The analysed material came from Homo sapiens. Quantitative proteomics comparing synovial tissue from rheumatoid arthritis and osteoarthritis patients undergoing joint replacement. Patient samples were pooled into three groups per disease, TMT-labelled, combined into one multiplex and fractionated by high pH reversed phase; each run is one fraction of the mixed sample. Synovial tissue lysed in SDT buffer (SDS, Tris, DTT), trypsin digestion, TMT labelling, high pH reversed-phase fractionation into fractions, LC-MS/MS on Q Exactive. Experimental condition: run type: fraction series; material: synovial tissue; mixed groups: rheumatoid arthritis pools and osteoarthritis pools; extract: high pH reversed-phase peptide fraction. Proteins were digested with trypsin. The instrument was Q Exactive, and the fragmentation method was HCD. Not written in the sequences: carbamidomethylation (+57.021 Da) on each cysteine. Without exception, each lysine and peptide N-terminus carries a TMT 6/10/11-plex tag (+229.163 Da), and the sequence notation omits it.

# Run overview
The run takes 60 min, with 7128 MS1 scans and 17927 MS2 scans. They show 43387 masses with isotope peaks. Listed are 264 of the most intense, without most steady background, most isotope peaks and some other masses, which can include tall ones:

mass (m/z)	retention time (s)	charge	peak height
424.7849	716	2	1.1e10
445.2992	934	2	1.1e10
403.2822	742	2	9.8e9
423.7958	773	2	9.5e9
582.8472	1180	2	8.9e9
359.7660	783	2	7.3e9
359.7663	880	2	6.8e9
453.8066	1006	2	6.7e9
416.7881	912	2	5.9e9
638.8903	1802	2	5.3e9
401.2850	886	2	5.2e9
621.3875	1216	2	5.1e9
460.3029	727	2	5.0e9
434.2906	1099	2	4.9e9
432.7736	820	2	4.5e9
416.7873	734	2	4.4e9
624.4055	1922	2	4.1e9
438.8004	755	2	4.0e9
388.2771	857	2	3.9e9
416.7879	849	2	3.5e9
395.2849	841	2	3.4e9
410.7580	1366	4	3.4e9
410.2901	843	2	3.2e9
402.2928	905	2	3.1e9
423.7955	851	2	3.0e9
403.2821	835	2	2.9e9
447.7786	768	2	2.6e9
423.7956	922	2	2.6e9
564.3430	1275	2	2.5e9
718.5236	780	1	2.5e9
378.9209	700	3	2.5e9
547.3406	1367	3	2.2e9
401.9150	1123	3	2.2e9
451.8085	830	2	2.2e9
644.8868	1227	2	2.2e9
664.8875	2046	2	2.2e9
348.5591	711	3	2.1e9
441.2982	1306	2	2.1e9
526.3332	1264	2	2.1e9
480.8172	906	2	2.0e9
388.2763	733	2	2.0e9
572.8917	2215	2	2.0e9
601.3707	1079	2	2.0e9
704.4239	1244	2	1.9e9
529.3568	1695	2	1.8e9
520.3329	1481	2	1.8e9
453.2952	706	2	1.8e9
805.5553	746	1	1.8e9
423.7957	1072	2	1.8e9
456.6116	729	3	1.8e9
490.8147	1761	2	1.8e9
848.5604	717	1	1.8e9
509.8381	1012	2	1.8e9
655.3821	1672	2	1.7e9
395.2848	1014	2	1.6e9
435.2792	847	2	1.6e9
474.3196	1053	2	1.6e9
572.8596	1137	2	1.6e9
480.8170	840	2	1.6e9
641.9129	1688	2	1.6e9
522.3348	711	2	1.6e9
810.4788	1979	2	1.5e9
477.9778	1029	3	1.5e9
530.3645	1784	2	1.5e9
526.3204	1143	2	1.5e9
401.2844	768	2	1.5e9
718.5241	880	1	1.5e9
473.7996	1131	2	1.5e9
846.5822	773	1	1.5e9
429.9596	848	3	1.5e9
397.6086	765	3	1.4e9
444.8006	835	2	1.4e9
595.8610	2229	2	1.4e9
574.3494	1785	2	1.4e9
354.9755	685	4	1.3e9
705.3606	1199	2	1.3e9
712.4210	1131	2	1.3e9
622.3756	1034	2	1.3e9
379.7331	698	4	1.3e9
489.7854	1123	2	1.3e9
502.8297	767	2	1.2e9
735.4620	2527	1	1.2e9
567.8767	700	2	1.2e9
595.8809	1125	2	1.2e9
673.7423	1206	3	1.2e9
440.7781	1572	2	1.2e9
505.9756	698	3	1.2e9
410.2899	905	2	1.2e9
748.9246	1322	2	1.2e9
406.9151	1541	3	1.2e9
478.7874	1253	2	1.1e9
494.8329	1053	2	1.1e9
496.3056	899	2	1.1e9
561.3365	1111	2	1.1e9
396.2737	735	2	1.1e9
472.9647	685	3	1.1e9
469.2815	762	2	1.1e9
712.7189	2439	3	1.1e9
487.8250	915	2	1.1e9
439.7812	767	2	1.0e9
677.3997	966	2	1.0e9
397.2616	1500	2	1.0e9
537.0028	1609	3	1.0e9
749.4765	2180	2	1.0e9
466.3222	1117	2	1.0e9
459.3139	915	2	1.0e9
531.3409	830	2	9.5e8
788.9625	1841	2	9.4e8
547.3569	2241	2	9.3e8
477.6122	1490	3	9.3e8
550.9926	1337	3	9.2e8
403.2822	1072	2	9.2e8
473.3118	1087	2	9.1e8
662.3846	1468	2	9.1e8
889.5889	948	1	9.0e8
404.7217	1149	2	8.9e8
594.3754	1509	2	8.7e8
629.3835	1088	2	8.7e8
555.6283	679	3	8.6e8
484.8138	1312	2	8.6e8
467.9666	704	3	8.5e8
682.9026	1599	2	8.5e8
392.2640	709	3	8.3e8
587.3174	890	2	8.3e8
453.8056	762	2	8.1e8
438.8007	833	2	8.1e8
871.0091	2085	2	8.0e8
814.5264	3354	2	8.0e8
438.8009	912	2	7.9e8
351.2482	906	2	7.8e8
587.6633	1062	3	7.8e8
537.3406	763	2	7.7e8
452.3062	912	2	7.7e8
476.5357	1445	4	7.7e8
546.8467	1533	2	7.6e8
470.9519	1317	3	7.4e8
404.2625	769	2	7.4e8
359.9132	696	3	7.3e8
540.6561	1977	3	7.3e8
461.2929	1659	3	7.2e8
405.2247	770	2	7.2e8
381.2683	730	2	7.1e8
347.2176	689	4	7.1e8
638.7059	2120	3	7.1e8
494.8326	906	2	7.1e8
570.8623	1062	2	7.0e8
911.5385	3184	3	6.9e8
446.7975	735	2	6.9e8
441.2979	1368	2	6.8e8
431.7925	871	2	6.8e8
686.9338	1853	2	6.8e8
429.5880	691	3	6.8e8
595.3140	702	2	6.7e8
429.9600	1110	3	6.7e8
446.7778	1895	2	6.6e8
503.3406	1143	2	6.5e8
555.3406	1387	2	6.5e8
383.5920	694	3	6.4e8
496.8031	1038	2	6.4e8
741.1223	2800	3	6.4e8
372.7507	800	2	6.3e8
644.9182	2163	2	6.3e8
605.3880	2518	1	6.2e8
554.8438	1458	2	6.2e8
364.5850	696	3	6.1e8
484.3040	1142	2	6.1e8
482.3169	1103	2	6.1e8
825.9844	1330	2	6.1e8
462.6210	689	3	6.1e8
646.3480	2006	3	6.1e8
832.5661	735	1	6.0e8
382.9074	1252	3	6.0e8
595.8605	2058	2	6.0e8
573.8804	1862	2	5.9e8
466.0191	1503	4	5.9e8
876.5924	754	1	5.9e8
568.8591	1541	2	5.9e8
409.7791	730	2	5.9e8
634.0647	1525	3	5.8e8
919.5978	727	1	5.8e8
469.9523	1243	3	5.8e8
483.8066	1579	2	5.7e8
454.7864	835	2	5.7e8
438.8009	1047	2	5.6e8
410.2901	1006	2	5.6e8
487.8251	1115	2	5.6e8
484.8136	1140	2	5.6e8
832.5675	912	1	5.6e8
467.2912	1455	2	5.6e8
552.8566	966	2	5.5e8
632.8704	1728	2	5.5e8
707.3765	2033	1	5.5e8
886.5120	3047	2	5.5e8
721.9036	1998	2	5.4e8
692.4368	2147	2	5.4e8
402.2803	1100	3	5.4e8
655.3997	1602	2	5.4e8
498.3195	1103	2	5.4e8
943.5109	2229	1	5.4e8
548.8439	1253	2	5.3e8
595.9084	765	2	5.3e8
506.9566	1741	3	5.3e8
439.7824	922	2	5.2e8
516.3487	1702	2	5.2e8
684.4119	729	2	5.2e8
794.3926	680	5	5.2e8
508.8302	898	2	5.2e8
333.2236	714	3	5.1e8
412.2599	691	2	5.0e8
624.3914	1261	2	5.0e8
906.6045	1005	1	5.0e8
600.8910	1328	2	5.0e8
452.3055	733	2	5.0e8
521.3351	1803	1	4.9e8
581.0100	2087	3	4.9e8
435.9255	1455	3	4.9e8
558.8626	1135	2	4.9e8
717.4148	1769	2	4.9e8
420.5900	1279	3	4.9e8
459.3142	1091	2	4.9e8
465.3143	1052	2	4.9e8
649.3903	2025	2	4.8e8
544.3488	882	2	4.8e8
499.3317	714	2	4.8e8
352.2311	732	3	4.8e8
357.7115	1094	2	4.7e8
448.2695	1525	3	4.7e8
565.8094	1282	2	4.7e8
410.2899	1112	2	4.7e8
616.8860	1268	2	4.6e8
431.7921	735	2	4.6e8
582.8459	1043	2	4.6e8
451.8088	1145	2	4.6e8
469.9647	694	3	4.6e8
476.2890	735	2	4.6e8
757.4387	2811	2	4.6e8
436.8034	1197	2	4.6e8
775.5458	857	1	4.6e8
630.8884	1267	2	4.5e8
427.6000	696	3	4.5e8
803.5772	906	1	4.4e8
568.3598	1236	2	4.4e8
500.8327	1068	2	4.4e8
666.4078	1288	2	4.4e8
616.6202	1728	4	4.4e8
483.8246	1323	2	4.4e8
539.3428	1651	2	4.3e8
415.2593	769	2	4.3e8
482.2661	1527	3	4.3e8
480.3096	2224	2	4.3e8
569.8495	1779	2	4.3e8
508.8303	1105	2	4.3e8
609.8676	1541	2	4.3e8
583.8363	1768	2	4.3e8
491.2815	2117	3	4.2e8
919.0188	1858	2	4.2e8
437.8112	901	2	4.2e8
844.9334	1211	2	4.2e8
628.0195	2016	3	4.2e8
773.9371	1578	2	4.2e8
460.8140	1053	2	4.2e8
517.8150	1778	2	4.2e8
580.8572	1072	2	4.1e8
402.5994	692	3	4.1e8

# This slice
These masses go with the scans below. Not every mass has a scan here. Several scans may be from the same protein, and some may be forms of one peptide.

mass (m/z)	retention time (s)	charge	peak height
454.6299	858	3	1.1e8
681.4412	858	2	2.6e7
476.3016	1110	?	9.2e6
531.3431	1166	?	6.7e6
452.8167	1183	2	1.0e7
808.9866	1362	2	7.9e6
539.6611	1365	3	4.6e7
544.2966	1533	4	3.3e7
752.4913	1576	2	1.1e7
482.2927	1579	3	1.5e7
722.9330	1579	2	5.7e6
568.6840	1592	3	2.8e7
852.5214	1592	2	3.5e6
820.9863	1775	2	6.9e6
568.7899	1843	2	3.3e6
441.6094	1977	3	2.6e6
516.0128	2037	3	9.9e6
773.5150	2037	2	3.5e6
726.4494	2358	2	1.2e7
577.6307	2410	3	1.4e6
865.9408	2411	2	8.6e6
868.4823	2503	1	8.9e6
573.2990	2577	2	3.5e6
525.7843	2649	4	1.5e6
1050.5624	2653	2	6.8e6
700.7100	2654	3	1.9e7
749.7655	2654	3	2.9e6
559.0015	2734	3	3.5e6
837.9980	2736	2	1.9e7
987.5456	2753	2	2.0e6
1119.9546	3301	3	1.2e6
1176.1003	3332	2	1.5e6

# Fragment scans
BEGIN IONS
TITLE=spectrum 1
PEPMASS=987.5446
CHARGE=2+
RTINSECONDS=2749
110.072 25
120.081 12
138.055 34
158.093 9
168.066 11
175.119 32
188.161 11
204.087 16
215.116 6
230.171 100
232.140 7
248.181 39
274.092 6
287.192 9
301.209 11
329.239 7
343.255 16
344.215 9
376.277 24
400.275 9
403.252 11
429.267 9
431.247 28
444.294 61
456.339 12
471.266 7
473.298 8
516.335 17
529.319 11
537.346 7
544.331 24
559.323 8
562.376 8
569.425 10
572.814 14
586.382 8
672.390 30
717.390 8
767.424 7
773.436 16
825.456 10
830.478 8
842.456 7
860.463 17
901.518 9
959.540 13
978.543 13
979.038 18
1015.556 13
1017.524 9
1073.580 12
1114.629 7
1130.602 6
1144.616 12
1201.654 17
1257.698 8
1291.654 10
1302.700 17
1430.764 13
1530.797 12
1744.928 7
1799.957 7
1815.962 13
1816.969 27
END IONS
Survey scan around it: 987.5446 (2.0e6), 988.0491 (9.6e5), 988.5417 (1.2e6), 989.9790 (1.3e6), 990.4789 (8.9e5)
Plausible peptides:
1. GGSIQTSVNALSADVLGR 99%
Annotated peaks: y1-NH3 158.093, y1 175.119, y2-NH3 215.116, cleaved tag 230.171, y2 232.140, b1 287.192, b2 344.215, a3 403.252, b3 431.247, y4 444.294, a4 516.335, b4 544.331, y5 559.323, b5 672.390, y7 717.390, b6 773.436, y8 830.478, b7-H2O 842.456, b7 860.463, y9 901.518, b8 959.540, parent-H2O^2+ 978.543, parent-NH3^2+ 979.038, y10 1015.556, b9 1073.580, y11 1114.629, b10 1144.616, y12 1201.654, b11 1257.698, y13 1302.700, y14 1430.764, b14 1530.797, b17 1799.957

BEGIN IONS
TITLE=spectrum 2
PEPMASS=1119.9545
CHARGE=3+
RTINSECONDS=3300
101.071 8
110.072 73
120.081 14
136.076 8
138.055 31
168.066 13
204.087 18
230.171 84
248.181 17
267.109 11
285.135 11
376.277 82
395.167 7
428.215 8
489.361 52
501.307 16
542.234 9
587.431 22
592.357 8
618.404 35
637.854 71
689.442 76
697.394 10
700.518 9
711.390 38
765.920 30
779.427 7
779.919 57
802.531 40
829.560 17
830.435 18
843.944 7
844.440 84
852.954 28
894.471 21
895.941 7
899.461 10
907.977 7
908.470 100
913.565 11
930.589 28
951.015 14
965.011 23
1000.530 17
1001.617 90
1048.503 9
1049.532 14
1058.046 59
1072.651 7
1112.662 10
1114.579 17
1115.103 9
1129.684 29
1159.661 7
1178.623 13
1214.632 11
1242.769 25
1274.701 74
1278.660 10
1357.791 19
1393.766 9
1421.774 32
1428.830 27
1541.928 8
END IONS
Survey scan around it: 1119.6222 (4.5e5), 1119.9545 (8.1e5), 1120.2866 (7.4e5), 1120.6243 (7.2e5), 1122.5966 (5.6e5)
Plausible peptides:
1. KLEGDASDFHEQIADLQAQIAELK with an M+1 precursor 99%
Annotated peaks: imm(Q) 101.071, imm(H) 110.072, imm(F) 120.081, cleaved tag 230.171, internal-HE 267.109, internal-FH 285.135, y1 376.277, internal-HEQ 395.167, internal-QIAD 428.215, y2 489.361, b5^2+ 501.307, internal-FHEQ 542.234, b1 587.431, y3 618.404, b8^2+ 637.854, y4 689.442, b2 700.518, b9^2+ 711.390, b10^2+ 779.919, y5 802.531, b3 829.560, b11^2+ 844.440, b12-H2O^2+ 899.461, b12^2+ 908.470, y6-NH3 913.565, y6 930.589, b13^2+ 965.011, b14^2+ 1000.530, b15-NH3^2+ 1049.532, b15^2+ 1058.046, b6 1072.651, y8-NH3 1112.662, b16^2+ 1114.579, y8 1129.684, b17^2+ 1178.623, y9 1242.769, b8 1274.701, y10 1357.791, b9 1421.774, y11 1428.830, y12 1541.928

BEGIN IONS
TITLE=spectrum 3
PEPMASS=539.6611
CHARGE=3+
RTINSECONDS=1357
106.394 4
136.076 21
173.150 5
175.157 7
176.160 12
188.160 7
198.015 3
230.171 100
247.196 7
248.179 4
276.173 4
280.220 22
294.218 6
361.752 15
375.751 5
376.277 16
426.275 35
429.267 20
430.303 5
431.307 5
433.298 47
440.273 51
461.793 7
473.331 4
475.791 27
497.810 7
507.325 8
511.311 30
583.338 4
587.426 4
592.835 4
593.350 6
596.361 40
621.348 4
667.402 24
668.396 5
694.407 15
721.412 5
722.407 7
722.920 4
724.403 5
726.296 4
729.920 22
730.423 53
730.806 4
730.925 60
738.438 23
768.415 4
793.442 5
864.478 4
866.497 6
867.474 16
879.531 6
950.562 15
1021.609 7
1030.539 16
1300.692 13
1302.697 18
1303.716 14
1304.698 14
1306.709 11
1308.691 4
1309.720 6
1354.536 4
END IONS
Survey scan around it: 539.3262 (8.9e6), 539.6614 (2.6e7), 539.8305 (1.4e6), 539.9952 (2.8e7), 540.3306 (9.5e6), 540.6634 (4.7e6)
Plausible peptides:
1. KYEAAYGK 99%
Annotated peaks: imm(Y) 136.076, cleaved tag 230.171, b1^2+ 294.218, b2^2+ 375.751, y1 376.277, y2 433.298, b3^2+ 440.273, b4^2+ 475.791, b5^2+ 511.311, b1 587.426, b6^2+ 592.835, y3 596.361, b7^2+ 621.348, y4 667.402, y5-NH3 721.412, y5 738.438, y6 867.474, b3 879.531, b4 950.562, b5 1021.609, y7 1030.539

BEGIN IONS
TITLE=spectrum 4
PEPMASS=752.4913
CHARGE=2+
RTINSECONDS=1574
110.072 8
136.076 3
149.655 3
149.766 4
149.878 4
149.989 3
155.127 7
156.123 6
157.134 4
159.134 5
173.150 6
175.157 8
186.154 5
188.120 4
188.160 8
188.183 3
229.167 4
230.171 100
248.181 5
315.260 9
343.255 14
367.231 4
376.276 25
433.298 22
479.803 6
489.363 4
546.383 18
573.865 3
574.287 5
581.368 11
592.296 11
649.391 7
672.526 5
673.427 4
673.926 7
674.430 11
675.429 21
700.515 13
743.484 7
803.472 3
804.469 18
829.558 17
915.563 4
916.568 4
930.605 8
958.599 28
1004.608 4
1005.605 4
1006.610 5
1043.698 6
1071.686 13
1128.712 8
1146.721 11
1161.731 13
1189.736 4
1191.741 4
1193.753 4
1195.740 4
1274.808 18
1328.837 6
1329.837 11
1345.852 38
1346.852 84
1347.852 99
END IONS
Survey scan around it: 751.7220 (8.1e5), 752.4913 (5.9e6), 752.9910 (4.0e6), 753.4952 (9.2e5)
Plausible peptides:
1. LKEEIGK 50%
2. LKEELGK 50%
I/L variants: identical fragment masses.
Annotated peaks for the leading candidate: cleaved tag 230.171, a1 315.260, b1 343.255, y1 376.276, y2 433.298, b4^2+ 479.803, y3 546.383, y6^2+ 581.368, a2 672.526, y4 675.429, b2 700.515, parent-H2O^2+ 743.484, y5 804.469, b3 829.558, a4 930.605, b4 958.599, b5 1071.686, b6 1128.712, y6 1161.731

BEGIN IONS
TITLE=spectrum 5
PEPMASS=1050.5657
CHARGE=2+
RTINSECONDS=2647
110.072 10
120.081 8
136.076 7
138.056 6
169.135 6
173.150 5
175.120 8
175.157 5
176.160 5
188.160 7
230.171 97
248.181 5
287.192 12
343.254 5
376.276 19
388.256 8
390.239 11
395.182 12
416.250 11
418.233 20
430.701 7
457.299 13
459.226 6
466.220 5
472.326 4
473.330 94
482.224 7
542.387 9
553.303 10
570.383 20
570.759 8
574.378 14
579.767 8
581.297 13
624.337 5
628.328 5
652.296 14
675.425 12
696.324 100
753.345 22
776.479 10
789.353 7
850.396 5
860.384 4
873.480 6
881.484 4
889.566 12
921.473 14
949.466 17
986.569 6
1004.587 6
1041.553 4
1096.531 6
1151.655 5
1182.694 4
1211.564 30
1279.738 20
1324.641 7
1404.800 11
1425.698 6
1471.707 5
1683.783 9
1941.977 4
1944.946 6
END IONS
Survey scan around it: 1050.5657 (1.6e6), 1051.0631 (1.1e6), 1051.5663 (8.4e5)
Plausible peptides:
1. GMYDGPVFDLTTTPK 99%
Annotated peaks: imm(F) 120.081, imm(Y) 136.076, cleaved tag 230.171, b1 287.192, y1 376.276, a2 390.239, b2 418.233, internal-PVFD 459.226, y2 473.330, a3 553.303, y3 574.378, b3 581.297, y4 675.425, b4 696.324, b5 753.345, y5 776.479, b6 850.396, y6 889.566, a7 921.473, b7 949.466, y7-H2O 986.569, y7 1004.587, parent-H2O^2+ 1041.553, b8 1096.531, y8 1151.655, b9 1211.564, b10 1324.641, y11 1404.800, b11 1425.698

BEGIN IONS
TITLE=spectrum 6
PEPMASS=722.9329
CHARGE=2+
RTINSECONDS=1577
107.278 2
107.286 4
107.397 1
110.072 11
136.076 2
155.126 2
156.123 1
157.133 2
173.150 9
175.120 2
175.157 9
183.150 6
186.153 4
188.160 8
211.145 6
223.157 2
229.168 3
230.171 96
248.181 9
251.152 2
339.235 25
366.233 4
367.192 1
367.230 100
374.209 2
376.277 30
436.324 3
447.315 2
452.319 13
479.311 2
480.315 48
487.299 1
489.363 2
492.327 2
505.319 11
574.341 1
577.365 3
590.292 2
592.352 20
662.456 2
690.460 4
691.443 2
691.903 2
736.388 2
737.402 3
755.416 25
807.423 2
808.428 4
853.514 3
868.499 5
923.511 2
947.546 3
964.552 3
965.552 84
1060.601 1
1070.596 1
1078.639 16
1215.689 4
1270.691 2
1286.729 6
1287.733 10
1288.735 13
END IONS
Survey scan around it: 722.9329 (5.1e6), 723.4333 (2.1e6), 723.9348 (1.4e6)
Plausible peptides:
1. HLPIYSEK 99%
Annotated peaks: imm(H) 110.072, imm(Y) 136.076, internal-LP-CO 183.150, internal-LP 211.145, cleaved tag 230.171, a1 339.235, b1 367.230, internal-PIY 374.209, y1 376.277, a2 452.319, b2 480.315, y2 505.319, y3-H2O 574.341, b3 577.365, y3 592.352, y4-H2O 737.402, y4 755.416, b5 853.514, y5 868.499, y6-H2O 947.546, y6 965.552, y7 1078.639

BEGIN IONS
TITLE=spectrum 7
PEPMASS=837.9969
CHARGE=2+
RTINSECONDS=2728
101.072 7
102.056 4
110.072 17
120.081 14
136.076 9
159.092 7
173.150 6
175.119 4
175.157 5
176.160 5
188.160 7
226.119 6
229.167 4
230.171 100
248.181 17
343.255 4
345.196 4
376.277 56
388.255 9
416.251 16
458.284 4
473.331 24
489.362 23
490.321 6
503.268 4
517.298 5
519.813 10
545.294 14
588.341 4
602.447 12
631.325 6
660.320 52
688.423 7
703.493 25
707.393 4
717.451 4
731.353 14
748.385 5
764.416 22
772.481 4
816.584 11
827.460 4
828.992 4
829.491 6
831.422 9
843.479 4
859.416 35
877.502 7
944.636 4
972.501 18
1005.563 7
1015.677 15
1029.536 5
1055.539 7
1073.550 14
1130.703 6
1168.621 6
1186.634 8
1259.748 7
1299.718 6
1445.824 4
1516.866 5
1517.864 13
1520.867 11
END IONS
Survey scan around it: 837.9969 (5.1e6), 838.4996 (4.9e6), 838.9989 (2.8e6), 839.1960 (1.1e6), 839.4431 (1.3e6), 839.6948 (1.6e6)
Plausible peptides:
1. WEDAQITLLK 99%
Annotated peaks: imm(Q) 101.072, imm(E) 102.056, imm(W) 159.092, cleaved tag 230.171, y1 376.277, a1 388.255, b1 416.251, y2 489.362, a2 517.298, b2 545.294, y3 602.447, b3 660.320, y4 703.493, b4 731.353, y5 816.584, parent-H2O^2+ 828.992, parent-NH3^2+ 829.491, a5 831.422, b5 859.416, y6 944.636, b6 972.501, y7 1015.677, b7-H2O 1055.539, b7 1073.550, y8 1130.703, b8-H2O 1168.621, b8 1186.634, y9 1259.748, b9 1299.718

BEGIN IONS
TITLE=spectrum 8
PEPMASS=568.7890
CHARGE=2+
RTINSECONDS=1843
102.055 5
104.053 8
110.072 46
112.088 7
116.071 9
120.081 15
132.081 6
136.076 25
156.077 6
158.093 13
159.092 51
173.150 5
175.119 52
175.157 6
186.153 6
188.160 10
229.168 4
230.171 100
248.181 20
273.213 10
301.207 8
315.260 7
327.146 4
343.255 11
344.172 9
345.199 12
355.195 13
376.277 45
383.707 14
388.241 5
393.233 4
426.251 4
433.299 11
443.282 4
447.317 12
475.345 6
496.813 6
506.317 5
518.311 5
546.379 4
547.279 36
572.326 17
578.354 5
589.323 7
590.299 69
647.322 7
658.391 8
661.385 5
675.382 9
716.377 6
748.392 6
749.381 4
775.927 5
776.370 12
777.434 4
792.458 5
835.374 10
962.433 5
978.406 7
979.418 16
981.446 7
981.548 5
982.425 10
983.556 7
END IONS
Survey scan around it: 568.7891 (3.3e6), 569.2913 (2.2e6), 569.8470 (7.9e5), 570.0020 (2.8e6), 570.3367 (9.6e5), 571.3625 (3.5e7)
Plausible peptides:
1. ASSDWWR 90%
Annotated peaks: imm(R-NH3) 112.088, y1-NH3 158.093, imm(W) 159.092, y1 175.119, cleaved tag 230.171, a1 273.213, b1 301.207, y2-NH3 344.172, b2 388.241, y3 547.279, b4 590.299

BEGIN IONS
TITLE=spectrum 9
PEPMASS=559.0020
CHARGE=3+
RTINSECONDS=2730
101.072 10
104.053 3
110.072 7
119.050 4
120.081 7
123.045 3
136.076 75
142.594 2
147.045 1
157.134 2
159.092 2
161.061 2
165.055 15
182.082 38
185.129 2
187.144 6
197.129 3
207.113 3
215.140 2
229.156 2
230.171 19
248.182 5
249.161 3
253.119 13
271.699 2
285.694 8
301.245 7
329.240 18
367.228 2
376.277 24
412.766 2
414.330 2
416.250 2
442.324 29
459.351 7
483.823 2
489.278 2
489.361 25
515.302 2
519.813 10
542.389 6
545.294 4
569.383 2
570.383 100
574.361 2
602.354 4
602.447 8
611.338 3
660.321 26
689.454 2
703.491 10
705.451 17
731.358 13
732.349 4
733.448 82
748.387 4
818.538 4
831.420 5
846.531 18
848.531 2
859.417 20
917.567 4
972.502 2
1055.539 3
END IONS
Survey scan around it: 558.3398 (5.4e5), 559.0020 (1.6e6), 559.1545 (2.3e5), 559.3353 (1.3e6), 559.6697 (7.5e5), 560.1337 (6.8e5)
The same neutral mass as scan 7, in a different charge state and at about the same time. Recurring here: scan 7's b3, b4, b5, b6, y1, y2, y3 and y4.
Plausible peptides:
1. WEDAQITLLK 99%
Annotated peaks: imm(Q) 101.072, imm(W) 159.092, cleaved tag 230.171, y1 376.277, b1 416.250, y2 489.361, b2 545.294, y3 602.447, b3 660.321, y4 703.491, b4 731.358, a5 831.420, b5 859.417, b6 972.502, b7-H2O 1055.539

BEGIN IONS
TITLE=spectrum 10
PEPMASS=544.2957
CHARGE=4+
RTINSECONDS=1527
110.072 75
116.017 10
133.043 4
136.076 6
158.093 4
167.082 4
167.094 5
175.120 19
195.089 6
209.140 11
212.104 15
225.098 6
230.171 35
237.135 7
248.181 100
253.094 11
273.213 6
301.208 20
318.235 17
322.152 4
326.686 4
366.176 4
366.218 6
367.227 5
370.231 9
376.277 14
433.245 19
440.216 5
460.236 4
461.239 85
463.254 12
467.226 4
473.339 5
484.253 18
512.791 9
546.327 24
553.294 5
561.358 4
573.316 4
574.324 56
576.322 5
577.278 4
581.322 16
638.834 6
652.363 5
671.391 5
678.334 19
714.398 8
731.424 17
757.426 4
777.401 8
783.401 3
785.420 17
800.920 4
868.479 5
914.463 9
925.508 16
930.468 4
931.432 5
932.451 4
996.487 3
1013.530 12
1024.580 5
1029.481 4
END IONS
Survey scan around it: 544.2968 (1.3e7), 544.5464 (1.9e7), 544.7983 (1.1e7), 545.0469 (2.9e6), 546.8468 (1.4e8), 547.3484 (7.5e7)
Plausible peptides: unidentified

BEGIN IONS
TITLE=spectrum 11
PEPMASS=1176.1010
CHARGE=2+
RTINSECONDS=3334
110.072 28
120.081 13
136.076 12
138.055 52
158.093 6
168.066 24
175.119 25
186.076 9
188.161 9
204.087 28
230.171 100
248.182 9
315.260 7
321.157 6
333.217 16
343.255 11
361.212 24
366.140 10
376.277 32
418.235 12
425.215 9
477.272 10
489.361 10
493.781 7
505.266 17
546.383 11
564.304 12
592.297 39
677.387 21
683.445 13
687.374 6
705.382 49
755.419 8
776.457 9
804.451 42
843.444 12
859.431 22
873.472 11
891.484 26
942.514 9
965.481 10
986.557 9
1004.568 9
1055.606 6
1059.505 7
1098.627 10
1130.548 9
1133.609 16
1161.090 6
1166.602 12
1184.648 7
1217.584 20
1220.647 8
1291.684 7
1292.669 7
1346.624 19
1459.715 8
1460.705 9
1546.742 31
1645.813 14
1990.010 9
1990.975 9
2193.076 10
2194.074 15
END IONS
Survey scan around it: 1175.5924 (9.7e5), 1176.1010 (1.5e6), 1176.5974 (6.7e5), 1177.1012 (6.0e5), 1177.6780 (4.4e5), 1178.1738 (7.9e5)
Plausible peptides:
1. MGSSLVSIESAAESSFLSYR with an M+1 precursor 99%
Annotated peaks: imm(F) 120.081, imm(Y) 136.076, y1-NH3 158.093, y1 175.119, cleaved tag 230.171, y2-NH3 321.157, a1 333.217, b1 361.212, b2 418.235, y3 425.215, a3 477.272, b3 505.266, a4 564.304, b4 592.297, a5 677.387, b5-H2O 687.374, b5 705.382, a6 776.457, b6 804.451, y7 859.431, b7-H2O 873.472, b7 891.484, b8-H2O 986.557, b8 1004.568, y9 1059.505, y10 1130.548, b9 1133.609, parent-H2O^2+ 1166.602, y11 1217.584, b10 1220.647, b11 1291.684, y12 1346.624, y13 1459.715, y14 1546.742, y15 1645.813

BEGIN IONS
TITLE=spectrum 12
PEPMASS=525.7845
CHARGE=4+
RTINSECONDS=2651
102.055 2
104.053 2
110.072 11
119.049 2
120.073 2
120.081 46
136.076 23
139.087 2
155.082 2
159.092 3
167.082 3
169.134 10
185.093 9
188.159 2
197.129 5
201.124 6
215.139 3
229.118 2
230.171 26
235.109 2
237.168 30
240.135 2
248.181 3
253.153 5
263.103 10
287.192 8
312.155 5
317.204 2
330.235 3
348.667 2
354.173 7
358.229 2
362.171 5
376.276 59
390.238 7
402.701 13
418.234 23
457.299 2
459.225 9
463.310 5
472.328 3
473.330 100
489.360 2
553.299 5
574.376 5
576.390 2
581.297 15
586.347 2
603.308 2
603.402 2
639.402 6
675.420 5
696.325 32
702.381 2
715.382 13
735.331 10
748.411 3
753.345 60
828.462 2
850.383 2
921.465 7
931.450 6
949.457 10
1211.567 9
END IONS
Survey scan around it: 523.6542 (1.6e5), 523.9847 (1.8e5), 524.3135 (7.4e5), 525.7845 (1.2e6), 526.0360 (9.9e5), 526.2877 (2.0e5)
The same neutral mass as scan 5, at another charge and at about the same time. Shared peaks include that scan's b4, b5, b7, b9, y1, y2, y3 and y4.
Plausible peptides:
1. GMYDGPVFDLTTTPK 99%
Annotated peaks: imm(M) 104.053, imm(F) 120.081, imm(Y) 136.076, internal-GP 155.082, internal-PV-CO 169.134, internal-PV 197.129, internal-DL-CO 201.124, internal-LT 215.139, internal-DL 229.118, cleaved tag 230.171, internal-FD-CO 235.109, y2^2+ 237.168, internal-FD 263.103, b1 287.192, internal-VFD 362.171, y1 376.276, a2 390.238, b2 418.234, internal-PVFD 459.225, y2 473.330, a3 553.299, y3 574.376, b3 581.297, y4 675.420, b4 696.325, b5-H2O 735.331, b5 753.345, a7 921.465, b7-H2O 931.450, b7 949.457, b9 1211.567

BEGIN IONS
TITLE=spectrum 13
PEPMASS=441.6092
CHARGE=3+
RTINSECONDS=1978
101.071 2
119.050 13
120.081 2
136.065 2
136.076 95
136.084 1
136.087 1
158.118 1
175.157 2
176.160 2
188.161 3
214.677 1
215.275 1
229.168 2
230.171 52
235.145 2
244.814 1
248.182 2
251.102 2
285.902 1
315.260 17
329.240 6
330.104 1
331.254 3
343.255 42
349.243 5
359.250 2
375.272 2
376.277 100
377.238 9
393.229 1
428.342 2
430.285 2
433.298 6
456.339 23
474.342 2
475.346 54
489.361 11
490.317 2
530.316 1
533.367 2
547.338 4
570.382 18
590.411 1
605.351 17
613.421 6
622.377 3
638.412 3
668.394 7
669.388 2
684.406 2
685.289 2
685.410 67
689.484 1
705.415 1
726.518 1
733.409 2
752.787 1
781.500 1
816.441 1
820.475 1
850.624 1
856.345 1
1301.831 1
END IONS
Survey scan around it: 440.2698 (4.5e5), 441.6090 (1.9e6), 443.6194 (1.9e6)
Plausible peptides:
1. LINDYVK 98%
Annotated peaks: imm(Y) 136.076, cleaved tag 230.171, a1 315.260, b1 343.255, y1-NH3 359.250, y1 376.277, a2 428.342, b2 456.339, y2 475.346, b3 570.382, y3 638.412, b4 685.410

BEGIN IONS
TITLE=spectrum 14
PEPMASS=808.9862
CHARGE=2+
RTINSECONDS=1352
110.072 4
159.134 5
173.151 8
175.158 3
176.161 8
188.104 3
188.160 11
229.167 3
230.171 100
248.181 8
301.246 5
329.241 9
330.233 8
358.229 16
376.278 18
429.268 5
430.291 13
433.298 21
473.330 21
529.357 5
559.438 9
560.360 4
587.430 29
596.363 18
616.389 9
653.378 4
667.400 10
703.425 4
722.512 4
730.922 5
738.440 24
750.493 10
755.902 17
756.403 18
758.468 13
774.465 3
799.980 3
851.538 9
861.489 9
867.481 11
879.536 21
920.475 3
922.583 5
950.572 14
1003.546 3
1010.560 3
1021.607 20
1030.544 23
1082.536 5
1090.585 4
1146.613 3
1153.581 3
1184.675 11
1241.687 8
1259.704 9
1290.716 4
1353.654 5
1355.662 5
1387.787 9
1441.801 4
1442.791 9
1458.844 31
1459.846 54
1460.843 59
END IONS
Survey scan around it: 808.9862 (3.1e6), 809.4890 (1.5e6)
Same neutral mass as scan 3, in a different charge state and at about the same time. Shared peaks include that scan's b5, y1, y2, y3, y4, y5, y6 and y7.
Plausible peptides:
1. KYEAAYGK 99%
Annotated peaks: cleaved tag 230.171, y1 376.278, y2 433.298, a1 559.438, b1 587.430, y3 596.363, y4 667.400, y5 738.440, b2 750.493, parent-H2O^2+ 799.980, a3 851.538, y6 867.481, b3 879.536, a4 922.583, b4 950.572, b5 1021.607, y7 1030.544, b6 1184.675, b7 1241.687

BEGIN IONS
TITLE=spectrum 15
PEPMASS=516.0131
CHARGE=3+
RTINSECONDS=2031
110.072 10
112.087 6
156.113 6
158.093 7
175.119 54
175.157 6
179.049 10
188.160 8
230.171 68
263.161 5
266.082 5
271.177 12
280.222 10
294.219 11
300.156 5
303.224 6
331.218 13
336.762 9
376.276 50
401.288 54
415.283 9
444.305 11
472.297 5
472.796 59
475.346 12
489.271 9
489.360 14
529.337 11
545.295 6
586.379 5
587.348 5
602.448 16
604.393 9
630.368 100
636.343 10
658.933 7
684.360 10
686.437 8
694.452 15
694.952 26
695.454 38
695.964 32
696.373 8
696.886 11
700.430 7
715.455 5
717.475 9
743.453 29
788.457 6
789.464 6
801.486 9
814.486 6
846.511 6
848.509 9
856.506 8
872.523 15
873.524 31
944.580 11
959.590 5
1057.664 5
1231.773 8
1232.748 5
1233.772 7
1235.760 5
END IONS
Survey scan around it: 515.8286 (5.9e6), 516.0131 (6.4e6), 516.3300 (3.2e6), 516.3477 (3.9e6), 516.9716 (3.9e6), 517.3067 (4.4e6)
Plausible peptides:
1. KIEDLIK 99%
Annotated peaks: cleaved tag 230.171, b1^2+ 294.219, y1 376.276, b3^2+ 415.283, b4^2+ 472.796, y2 489.360, b5^2+ 529.337, y3 602.448, y4 717.475, y5 846.511, b4 944.580, y6 959.590, b5 1057.664

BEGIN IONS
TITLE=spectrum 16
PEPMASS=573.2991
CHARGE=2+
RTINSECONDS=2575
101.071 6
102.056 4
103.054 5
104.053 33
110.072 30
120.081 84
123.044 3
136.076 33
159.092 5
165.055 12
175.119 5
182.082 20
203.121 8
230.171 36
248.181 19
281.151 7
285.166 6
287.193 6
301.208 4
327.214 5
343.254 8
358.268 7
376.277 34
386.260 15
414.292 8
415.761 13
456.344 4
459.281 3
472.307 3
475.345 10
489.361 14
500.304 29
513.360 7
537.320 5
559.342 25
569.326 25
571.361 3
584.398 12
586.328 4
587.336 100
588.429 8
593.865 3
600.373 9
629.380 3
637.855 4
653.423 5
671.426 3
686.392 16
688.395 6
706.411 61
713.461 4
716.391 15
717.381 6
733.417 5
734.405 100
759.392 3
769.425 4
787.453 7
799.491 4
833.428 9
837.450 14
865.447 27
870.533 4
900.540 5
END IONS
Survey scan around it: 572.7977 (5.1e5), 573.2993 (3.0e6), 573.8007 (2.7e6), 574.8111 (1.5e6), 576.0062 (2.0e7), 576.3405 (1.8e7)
Plausible peptides:
1. GVNSFMVY 99%
Annotated peaks: imm(M) 104.053, imm(F) 120.081, imm(Y) 136.076, y1 182.082, cleaved tag 230.171, y2 281.151, b1 287.193, a2 358.268, b2 386.260, a3 472.307, b3 500.304, a4 559.342, b4-H2O 569.326, b4 587.336, a5 706.411, b5-H2O 716.391, b5-NH3 717.381, b5 734.405, a6 837.450, b6 865.447

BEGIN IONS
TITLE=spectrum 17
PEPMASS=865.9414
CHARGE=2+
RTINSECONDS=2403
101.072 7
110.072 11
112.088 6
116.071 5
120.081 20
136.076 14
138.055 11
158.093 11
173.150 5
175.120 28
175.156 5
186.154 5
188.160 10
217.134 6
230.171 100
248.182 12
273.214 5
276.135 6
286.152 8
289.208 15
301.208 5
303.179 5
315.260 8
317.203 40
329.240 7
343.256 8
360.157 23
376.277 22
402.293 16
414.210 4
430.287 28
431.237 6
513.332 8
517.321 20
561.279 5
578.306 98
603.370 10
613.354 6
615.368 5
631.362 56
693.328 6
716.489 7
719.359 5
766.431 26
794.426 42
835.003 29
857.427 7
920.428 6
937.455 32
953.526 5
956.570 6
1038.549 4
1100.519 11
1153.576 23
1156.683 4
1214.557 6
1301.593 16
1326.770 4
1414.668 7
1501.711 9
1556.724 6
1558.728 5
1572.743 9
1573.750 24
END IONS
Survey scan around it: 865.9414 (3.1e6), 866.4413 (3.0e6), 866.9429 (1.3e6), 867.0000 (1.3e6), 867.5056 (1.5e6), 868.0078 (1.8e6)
Plausible peptides:
1. SLSNYPFDFQGAR 99%
Annotated peaks: imm(Q) 101.072, imm(R-NH3) 112.088, imm(F) 120.081, imm(Y) 136.076, y1-NH3 158.093, y1 175.120, cleaved tag 230.171, internal-FQ 276.135, y3-NH3 286.152, a1 289.208, y3 303.179, b1 317.203, internal-PFD 360.157, a2 402.293, y4-NH3 414.210, b2 430.287, y4 431.237, b3 517.321, y5-NH3 561.279, y5 578.306, a4 603.370, b4-H2O 613.354, b4 631.362, y6 693.328, a5 766.431, b5 794.426, parent-NH3^2+ 857.427, y8-NH3 920.428, y8 937.455, b7 1038.549, y9 1100.519, b8 1153.576, y10 1214.557, y11 1301.593, y12 1414.668

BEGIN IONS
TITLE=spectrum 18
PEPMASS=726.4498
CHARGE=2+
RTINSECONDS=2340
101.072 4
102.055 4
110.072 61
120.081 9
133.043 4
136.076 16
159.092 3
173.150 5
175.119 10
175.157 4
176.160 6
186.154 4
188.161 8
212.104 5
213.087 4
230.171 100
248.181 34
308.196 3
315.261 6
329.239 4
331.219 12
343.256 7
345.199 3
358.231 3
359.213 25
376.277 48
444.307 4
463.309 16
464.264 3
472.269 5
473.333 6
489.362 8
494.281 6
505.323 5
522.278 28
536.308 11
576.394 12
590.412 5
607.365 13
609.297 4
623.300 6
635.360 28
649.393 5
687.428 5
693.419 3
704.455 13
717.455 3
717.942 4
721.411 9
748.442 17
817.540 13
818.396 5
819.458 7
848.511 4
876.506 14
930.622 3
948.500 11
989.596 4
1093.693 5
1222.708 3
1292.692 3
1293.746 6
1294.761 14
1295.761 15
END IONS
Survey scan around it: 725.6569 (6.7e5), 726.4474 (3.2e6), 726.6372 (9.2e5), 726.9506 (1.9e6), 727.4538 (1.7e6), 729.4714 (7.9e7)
Plausible peptides:
1. EYIIQLSK 99%
Annotated peaks: imm(Q) 101.072, imm(E) 102.055, imm(Y) 136.076, cleaved tag 230.171, a1 331.219, b1 359.213, y1 376.277, y2 463.309, a2 494.281, b2 522.278, y3 576.394, a3 607.365, b3 635.360, y4-NH3 687.428, y4 704.455, parent-NH3^2+ 717.942, b4 748.442, y5 817.540, a5 848.511, b5 876.506, y6 930.622, b6 989.596, y7 1093.693

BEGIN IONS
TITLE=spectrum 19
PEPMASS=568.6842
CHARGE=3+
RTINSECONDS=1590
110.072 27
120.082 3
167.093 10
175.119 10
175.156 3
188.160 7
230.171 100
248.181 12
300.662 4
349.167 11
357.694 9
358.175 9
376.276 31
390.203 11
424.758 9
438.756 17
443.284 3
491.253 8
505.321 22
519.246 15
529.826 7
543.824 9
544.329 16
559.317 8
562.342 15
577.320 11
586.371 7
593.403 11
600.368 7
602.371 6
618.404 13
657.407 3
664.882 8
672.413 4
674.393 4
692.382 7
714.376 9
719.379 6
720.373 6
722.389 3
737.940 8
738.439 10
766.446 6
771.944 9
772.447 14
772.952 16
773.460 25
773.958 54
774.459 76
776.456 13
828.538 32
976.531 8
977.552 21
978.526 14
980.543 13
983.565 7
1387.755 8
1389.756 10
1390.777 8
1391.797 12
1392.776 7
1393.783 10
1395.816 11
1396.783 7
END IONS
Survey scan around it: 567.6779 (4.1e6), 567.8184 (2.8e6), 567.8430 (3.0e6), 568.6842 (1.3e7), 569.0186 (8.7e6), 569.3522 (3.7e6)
Plausible peptides:
1. CELPKLEK 95%
Annotated peaks: cleaved tag 230.171, y1 376.276, b1 390.203, a2 491.253, y2 505.321, b2 519.246, b5^2+ 543.824, y6^2+ 593.403, b6^2+ 600.368, y3 618.404, b7^2+ 664.882

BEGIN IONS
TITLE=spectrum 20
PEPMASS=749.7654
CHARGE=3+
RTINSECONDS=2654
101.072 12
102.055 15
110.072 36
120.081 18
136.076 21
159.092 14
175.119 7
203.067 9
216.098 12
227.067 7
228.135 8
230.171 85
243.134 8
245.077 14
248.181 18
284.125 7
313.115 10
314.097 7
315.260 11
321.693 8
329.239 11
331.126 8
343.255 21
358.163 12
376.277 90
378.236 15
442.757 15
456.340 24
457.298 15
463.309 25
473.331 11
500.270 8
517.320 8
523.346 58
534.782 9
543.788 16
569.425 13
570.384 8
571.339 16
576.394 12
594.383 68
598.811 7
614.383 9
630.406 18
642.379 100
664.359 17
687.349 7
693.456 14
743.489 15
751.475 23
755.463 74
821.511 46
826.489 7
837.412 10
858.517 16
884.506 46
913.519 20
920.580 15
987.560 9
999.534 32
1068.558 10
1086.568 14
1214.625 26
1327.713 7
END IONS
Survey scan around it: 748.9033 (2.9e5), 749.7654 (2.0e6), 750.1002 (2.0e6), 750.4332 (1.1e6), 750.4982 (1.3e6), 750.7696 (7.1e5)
Plausible peptides:
1. VQGGALEDSQLVAGVAFK 99%
Annotated peaks: imm(Q) 101.072, imm(E) 102.055, imm(F) 120.081, internal-DS 203.067, internal-SQ 216.098, internal-ED-H2O 227.067, internal-VAG 228.135, cleaved tag 230.171, internal-LE 243.134, internal-ED 245.077, internal-DSQ-H2O 313.115, b1 329.239, internal-DSQ 331.126, internal-LED 358.163, y1 376.277, b2 457.298, y2 523.346, b4 571.339, y3 594.383, a5 614.383, b5 642.379, y4 693.456, b6 755.463, y6 821.511, b7 884.506, y7 920.580, b8 999.534, b9-H2O 1068.558, b9 1086.568, b10 1214.625, b11 1327.713

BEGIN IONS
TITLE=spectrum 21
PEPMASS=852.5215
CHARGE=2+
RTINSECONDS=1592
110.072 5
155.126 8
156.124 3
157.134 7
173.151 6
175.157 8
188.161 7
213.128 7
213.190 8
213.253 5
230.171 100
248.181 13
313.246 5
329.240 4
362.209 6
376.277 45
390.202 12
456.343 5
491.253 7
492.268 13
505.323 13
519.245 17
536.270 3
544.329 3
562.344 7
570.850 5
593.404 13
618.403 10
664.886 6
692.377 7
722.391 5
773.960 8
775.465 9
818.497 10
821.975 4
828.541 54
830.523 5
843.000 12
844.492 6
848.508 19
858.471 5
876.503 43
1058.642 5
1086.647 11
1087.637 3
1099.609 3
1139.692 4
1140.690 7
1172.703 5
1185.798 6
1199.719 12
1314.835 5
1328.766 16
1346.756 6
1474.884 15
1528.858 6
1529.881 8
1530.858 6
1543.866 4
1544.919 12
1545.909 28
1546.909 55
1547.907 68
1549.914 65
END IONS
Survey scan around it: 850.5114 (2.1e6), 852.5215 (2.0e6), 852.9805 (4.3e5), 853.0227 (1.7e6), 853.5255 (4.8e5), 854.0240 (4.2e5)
The same neutral mass as scan 19, at another charge and at about the same time. The peaks in common include scan 19's b1, b2, b7^2+, y1, y2, y3 and y6^2+.
Plausible peptides:
1. CELPKLEK 95%
Annotated peaks: cleaved tag 230.171, a1 362.209, y1 376.277, b1 390.202, a2 491.253, y2 505.323, b2 519.245, y6^2+ 593.404, y3 618.403, b7^2+ 664.886, a5 1058.642, b5 1086.647, y6 1185.798, b6 1199.719, y7 1314.835, b7 1328.766

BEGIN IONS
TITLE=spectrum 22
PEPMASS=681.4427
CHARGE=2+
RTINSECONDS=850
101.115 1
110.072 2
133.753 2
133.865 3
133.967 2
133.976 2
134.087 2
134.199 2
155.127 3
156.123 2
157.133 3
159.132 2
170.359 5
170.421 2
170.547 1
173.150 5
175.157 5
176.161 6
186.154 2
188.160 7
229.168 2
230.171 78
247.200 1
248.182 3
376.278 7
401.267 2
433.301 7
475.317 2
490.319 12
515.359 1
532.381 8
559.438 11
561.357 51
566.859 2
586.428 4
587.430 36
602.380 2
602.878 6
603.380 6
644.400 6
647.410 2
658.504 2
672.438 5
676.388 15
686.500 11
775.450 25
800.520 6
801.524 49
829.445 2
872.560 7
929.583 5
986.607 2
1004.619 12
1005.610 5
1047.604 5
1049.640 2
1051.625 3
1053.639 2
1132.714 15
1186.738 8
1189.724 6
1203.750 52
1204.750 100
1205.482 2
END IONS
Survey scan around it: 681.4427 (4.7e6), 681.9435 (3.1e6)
Plausible peptides:
1. KVDAGGK 99%
Annotated peaks: cleaved tag 230.171, y1 376.278, y2 433.301, y3 490.319, a1 559.438, y4 561.357, b1 587.430, a2 658.504, parent-H2O^2+ 672.438, y5 676.388, b2 686.500, y6 775.450, b3 801.524, b4 872.560, b5 929.583, b6 986.607

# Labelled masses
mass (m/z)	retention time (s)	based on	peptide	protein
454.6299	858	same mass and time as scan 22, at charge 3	KVDAGGK	RPL6
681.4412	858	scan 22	KVDAGGK	RPL6
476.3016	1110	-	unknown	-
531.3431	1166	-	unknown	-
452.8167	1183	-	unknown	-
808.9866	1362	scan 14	KYEAAYGK	HADHA
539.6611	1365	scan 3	KYEAAYGK	HADHA
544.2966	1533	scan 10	unknown	-
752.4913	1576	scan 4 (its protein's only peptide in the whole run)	LKEEIGK (I or L uncertain)	OPTN (or a close relative) (rests on one peptide)
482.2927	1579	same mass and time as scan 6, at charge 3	HLPIYSEK	MYH11
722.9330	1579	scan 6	HLPIYSEK	MYH11
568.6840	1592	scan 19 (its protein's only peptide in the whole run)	CELPKLEK	KIF5B (or a close relative) (rests on one peptide)
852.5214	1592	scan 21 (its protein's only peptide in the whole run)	CELPKLEK	KIF5B (or a close relative) (rests on one peptide)
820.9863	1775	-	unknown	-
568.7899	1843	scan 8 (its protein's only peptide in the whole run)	ASSDWWR	ARHGAP4 (rests on one peptide)
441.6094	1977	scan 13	LINDYVK	SERPINA3
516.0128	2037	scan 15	KIEDLIK	DCTN3
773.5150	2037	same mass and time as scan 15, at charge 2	KIEDLIK	DCTN3
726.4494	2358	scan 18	EYIIQLSK	TNFAIP2
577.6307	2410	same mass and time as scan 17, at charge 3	SLSNYPFDFQGAR	ENTPD1
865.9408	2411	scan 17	SLSNYPFDFQGAR	ENTPD1
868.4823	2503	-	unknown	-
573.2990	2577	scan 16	GVNSFMVY	DPYSL3
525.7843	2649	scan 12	GMYDGPVFDLTTTPK	DPYSL3
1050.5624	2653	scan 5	GMYDGPVFDLTTTPK	DPYSL3
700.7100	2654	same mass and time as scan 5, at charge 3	GMYDGPVFDLTTTPK	DPYSL3
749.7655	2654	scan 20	VQGGALEDSQLVAGVAFK	CCT7
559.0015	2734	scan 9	WEDAQITLLK	SNX2
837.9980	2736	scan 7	WEDAQITLLK	SNX2
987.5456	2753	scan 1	GGSIQTSVNALSADVLGR	CCT7
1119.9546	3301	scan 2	KLEGDASDFHEQIADLQAQIAELK with an M+1 precursor	MYH11
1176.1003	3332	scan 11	MGSSLVSIESAAESSFLSYR with an M+1 precursor	MRC1

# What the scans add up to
- Scans 1 and 20: 2 peptides of T-complex protein 1 subunit eta (CCT7, Q99832). These scans cover residues 200-217 and 327-344 of its 543 residues.
- Scans 2 and 6: 2 peptides of Myosin-11 (MYH11, P35749). These scans cover residues 130-137 and 1059-1082 of its 1972 residues.
- Scans 5, 12 and 16: 2 peptides of Dihydropyrimidinase-related protein 3 (DPYSL3, Q14195). These scans cover residues 160-167 and 497-511 of its 570 residues.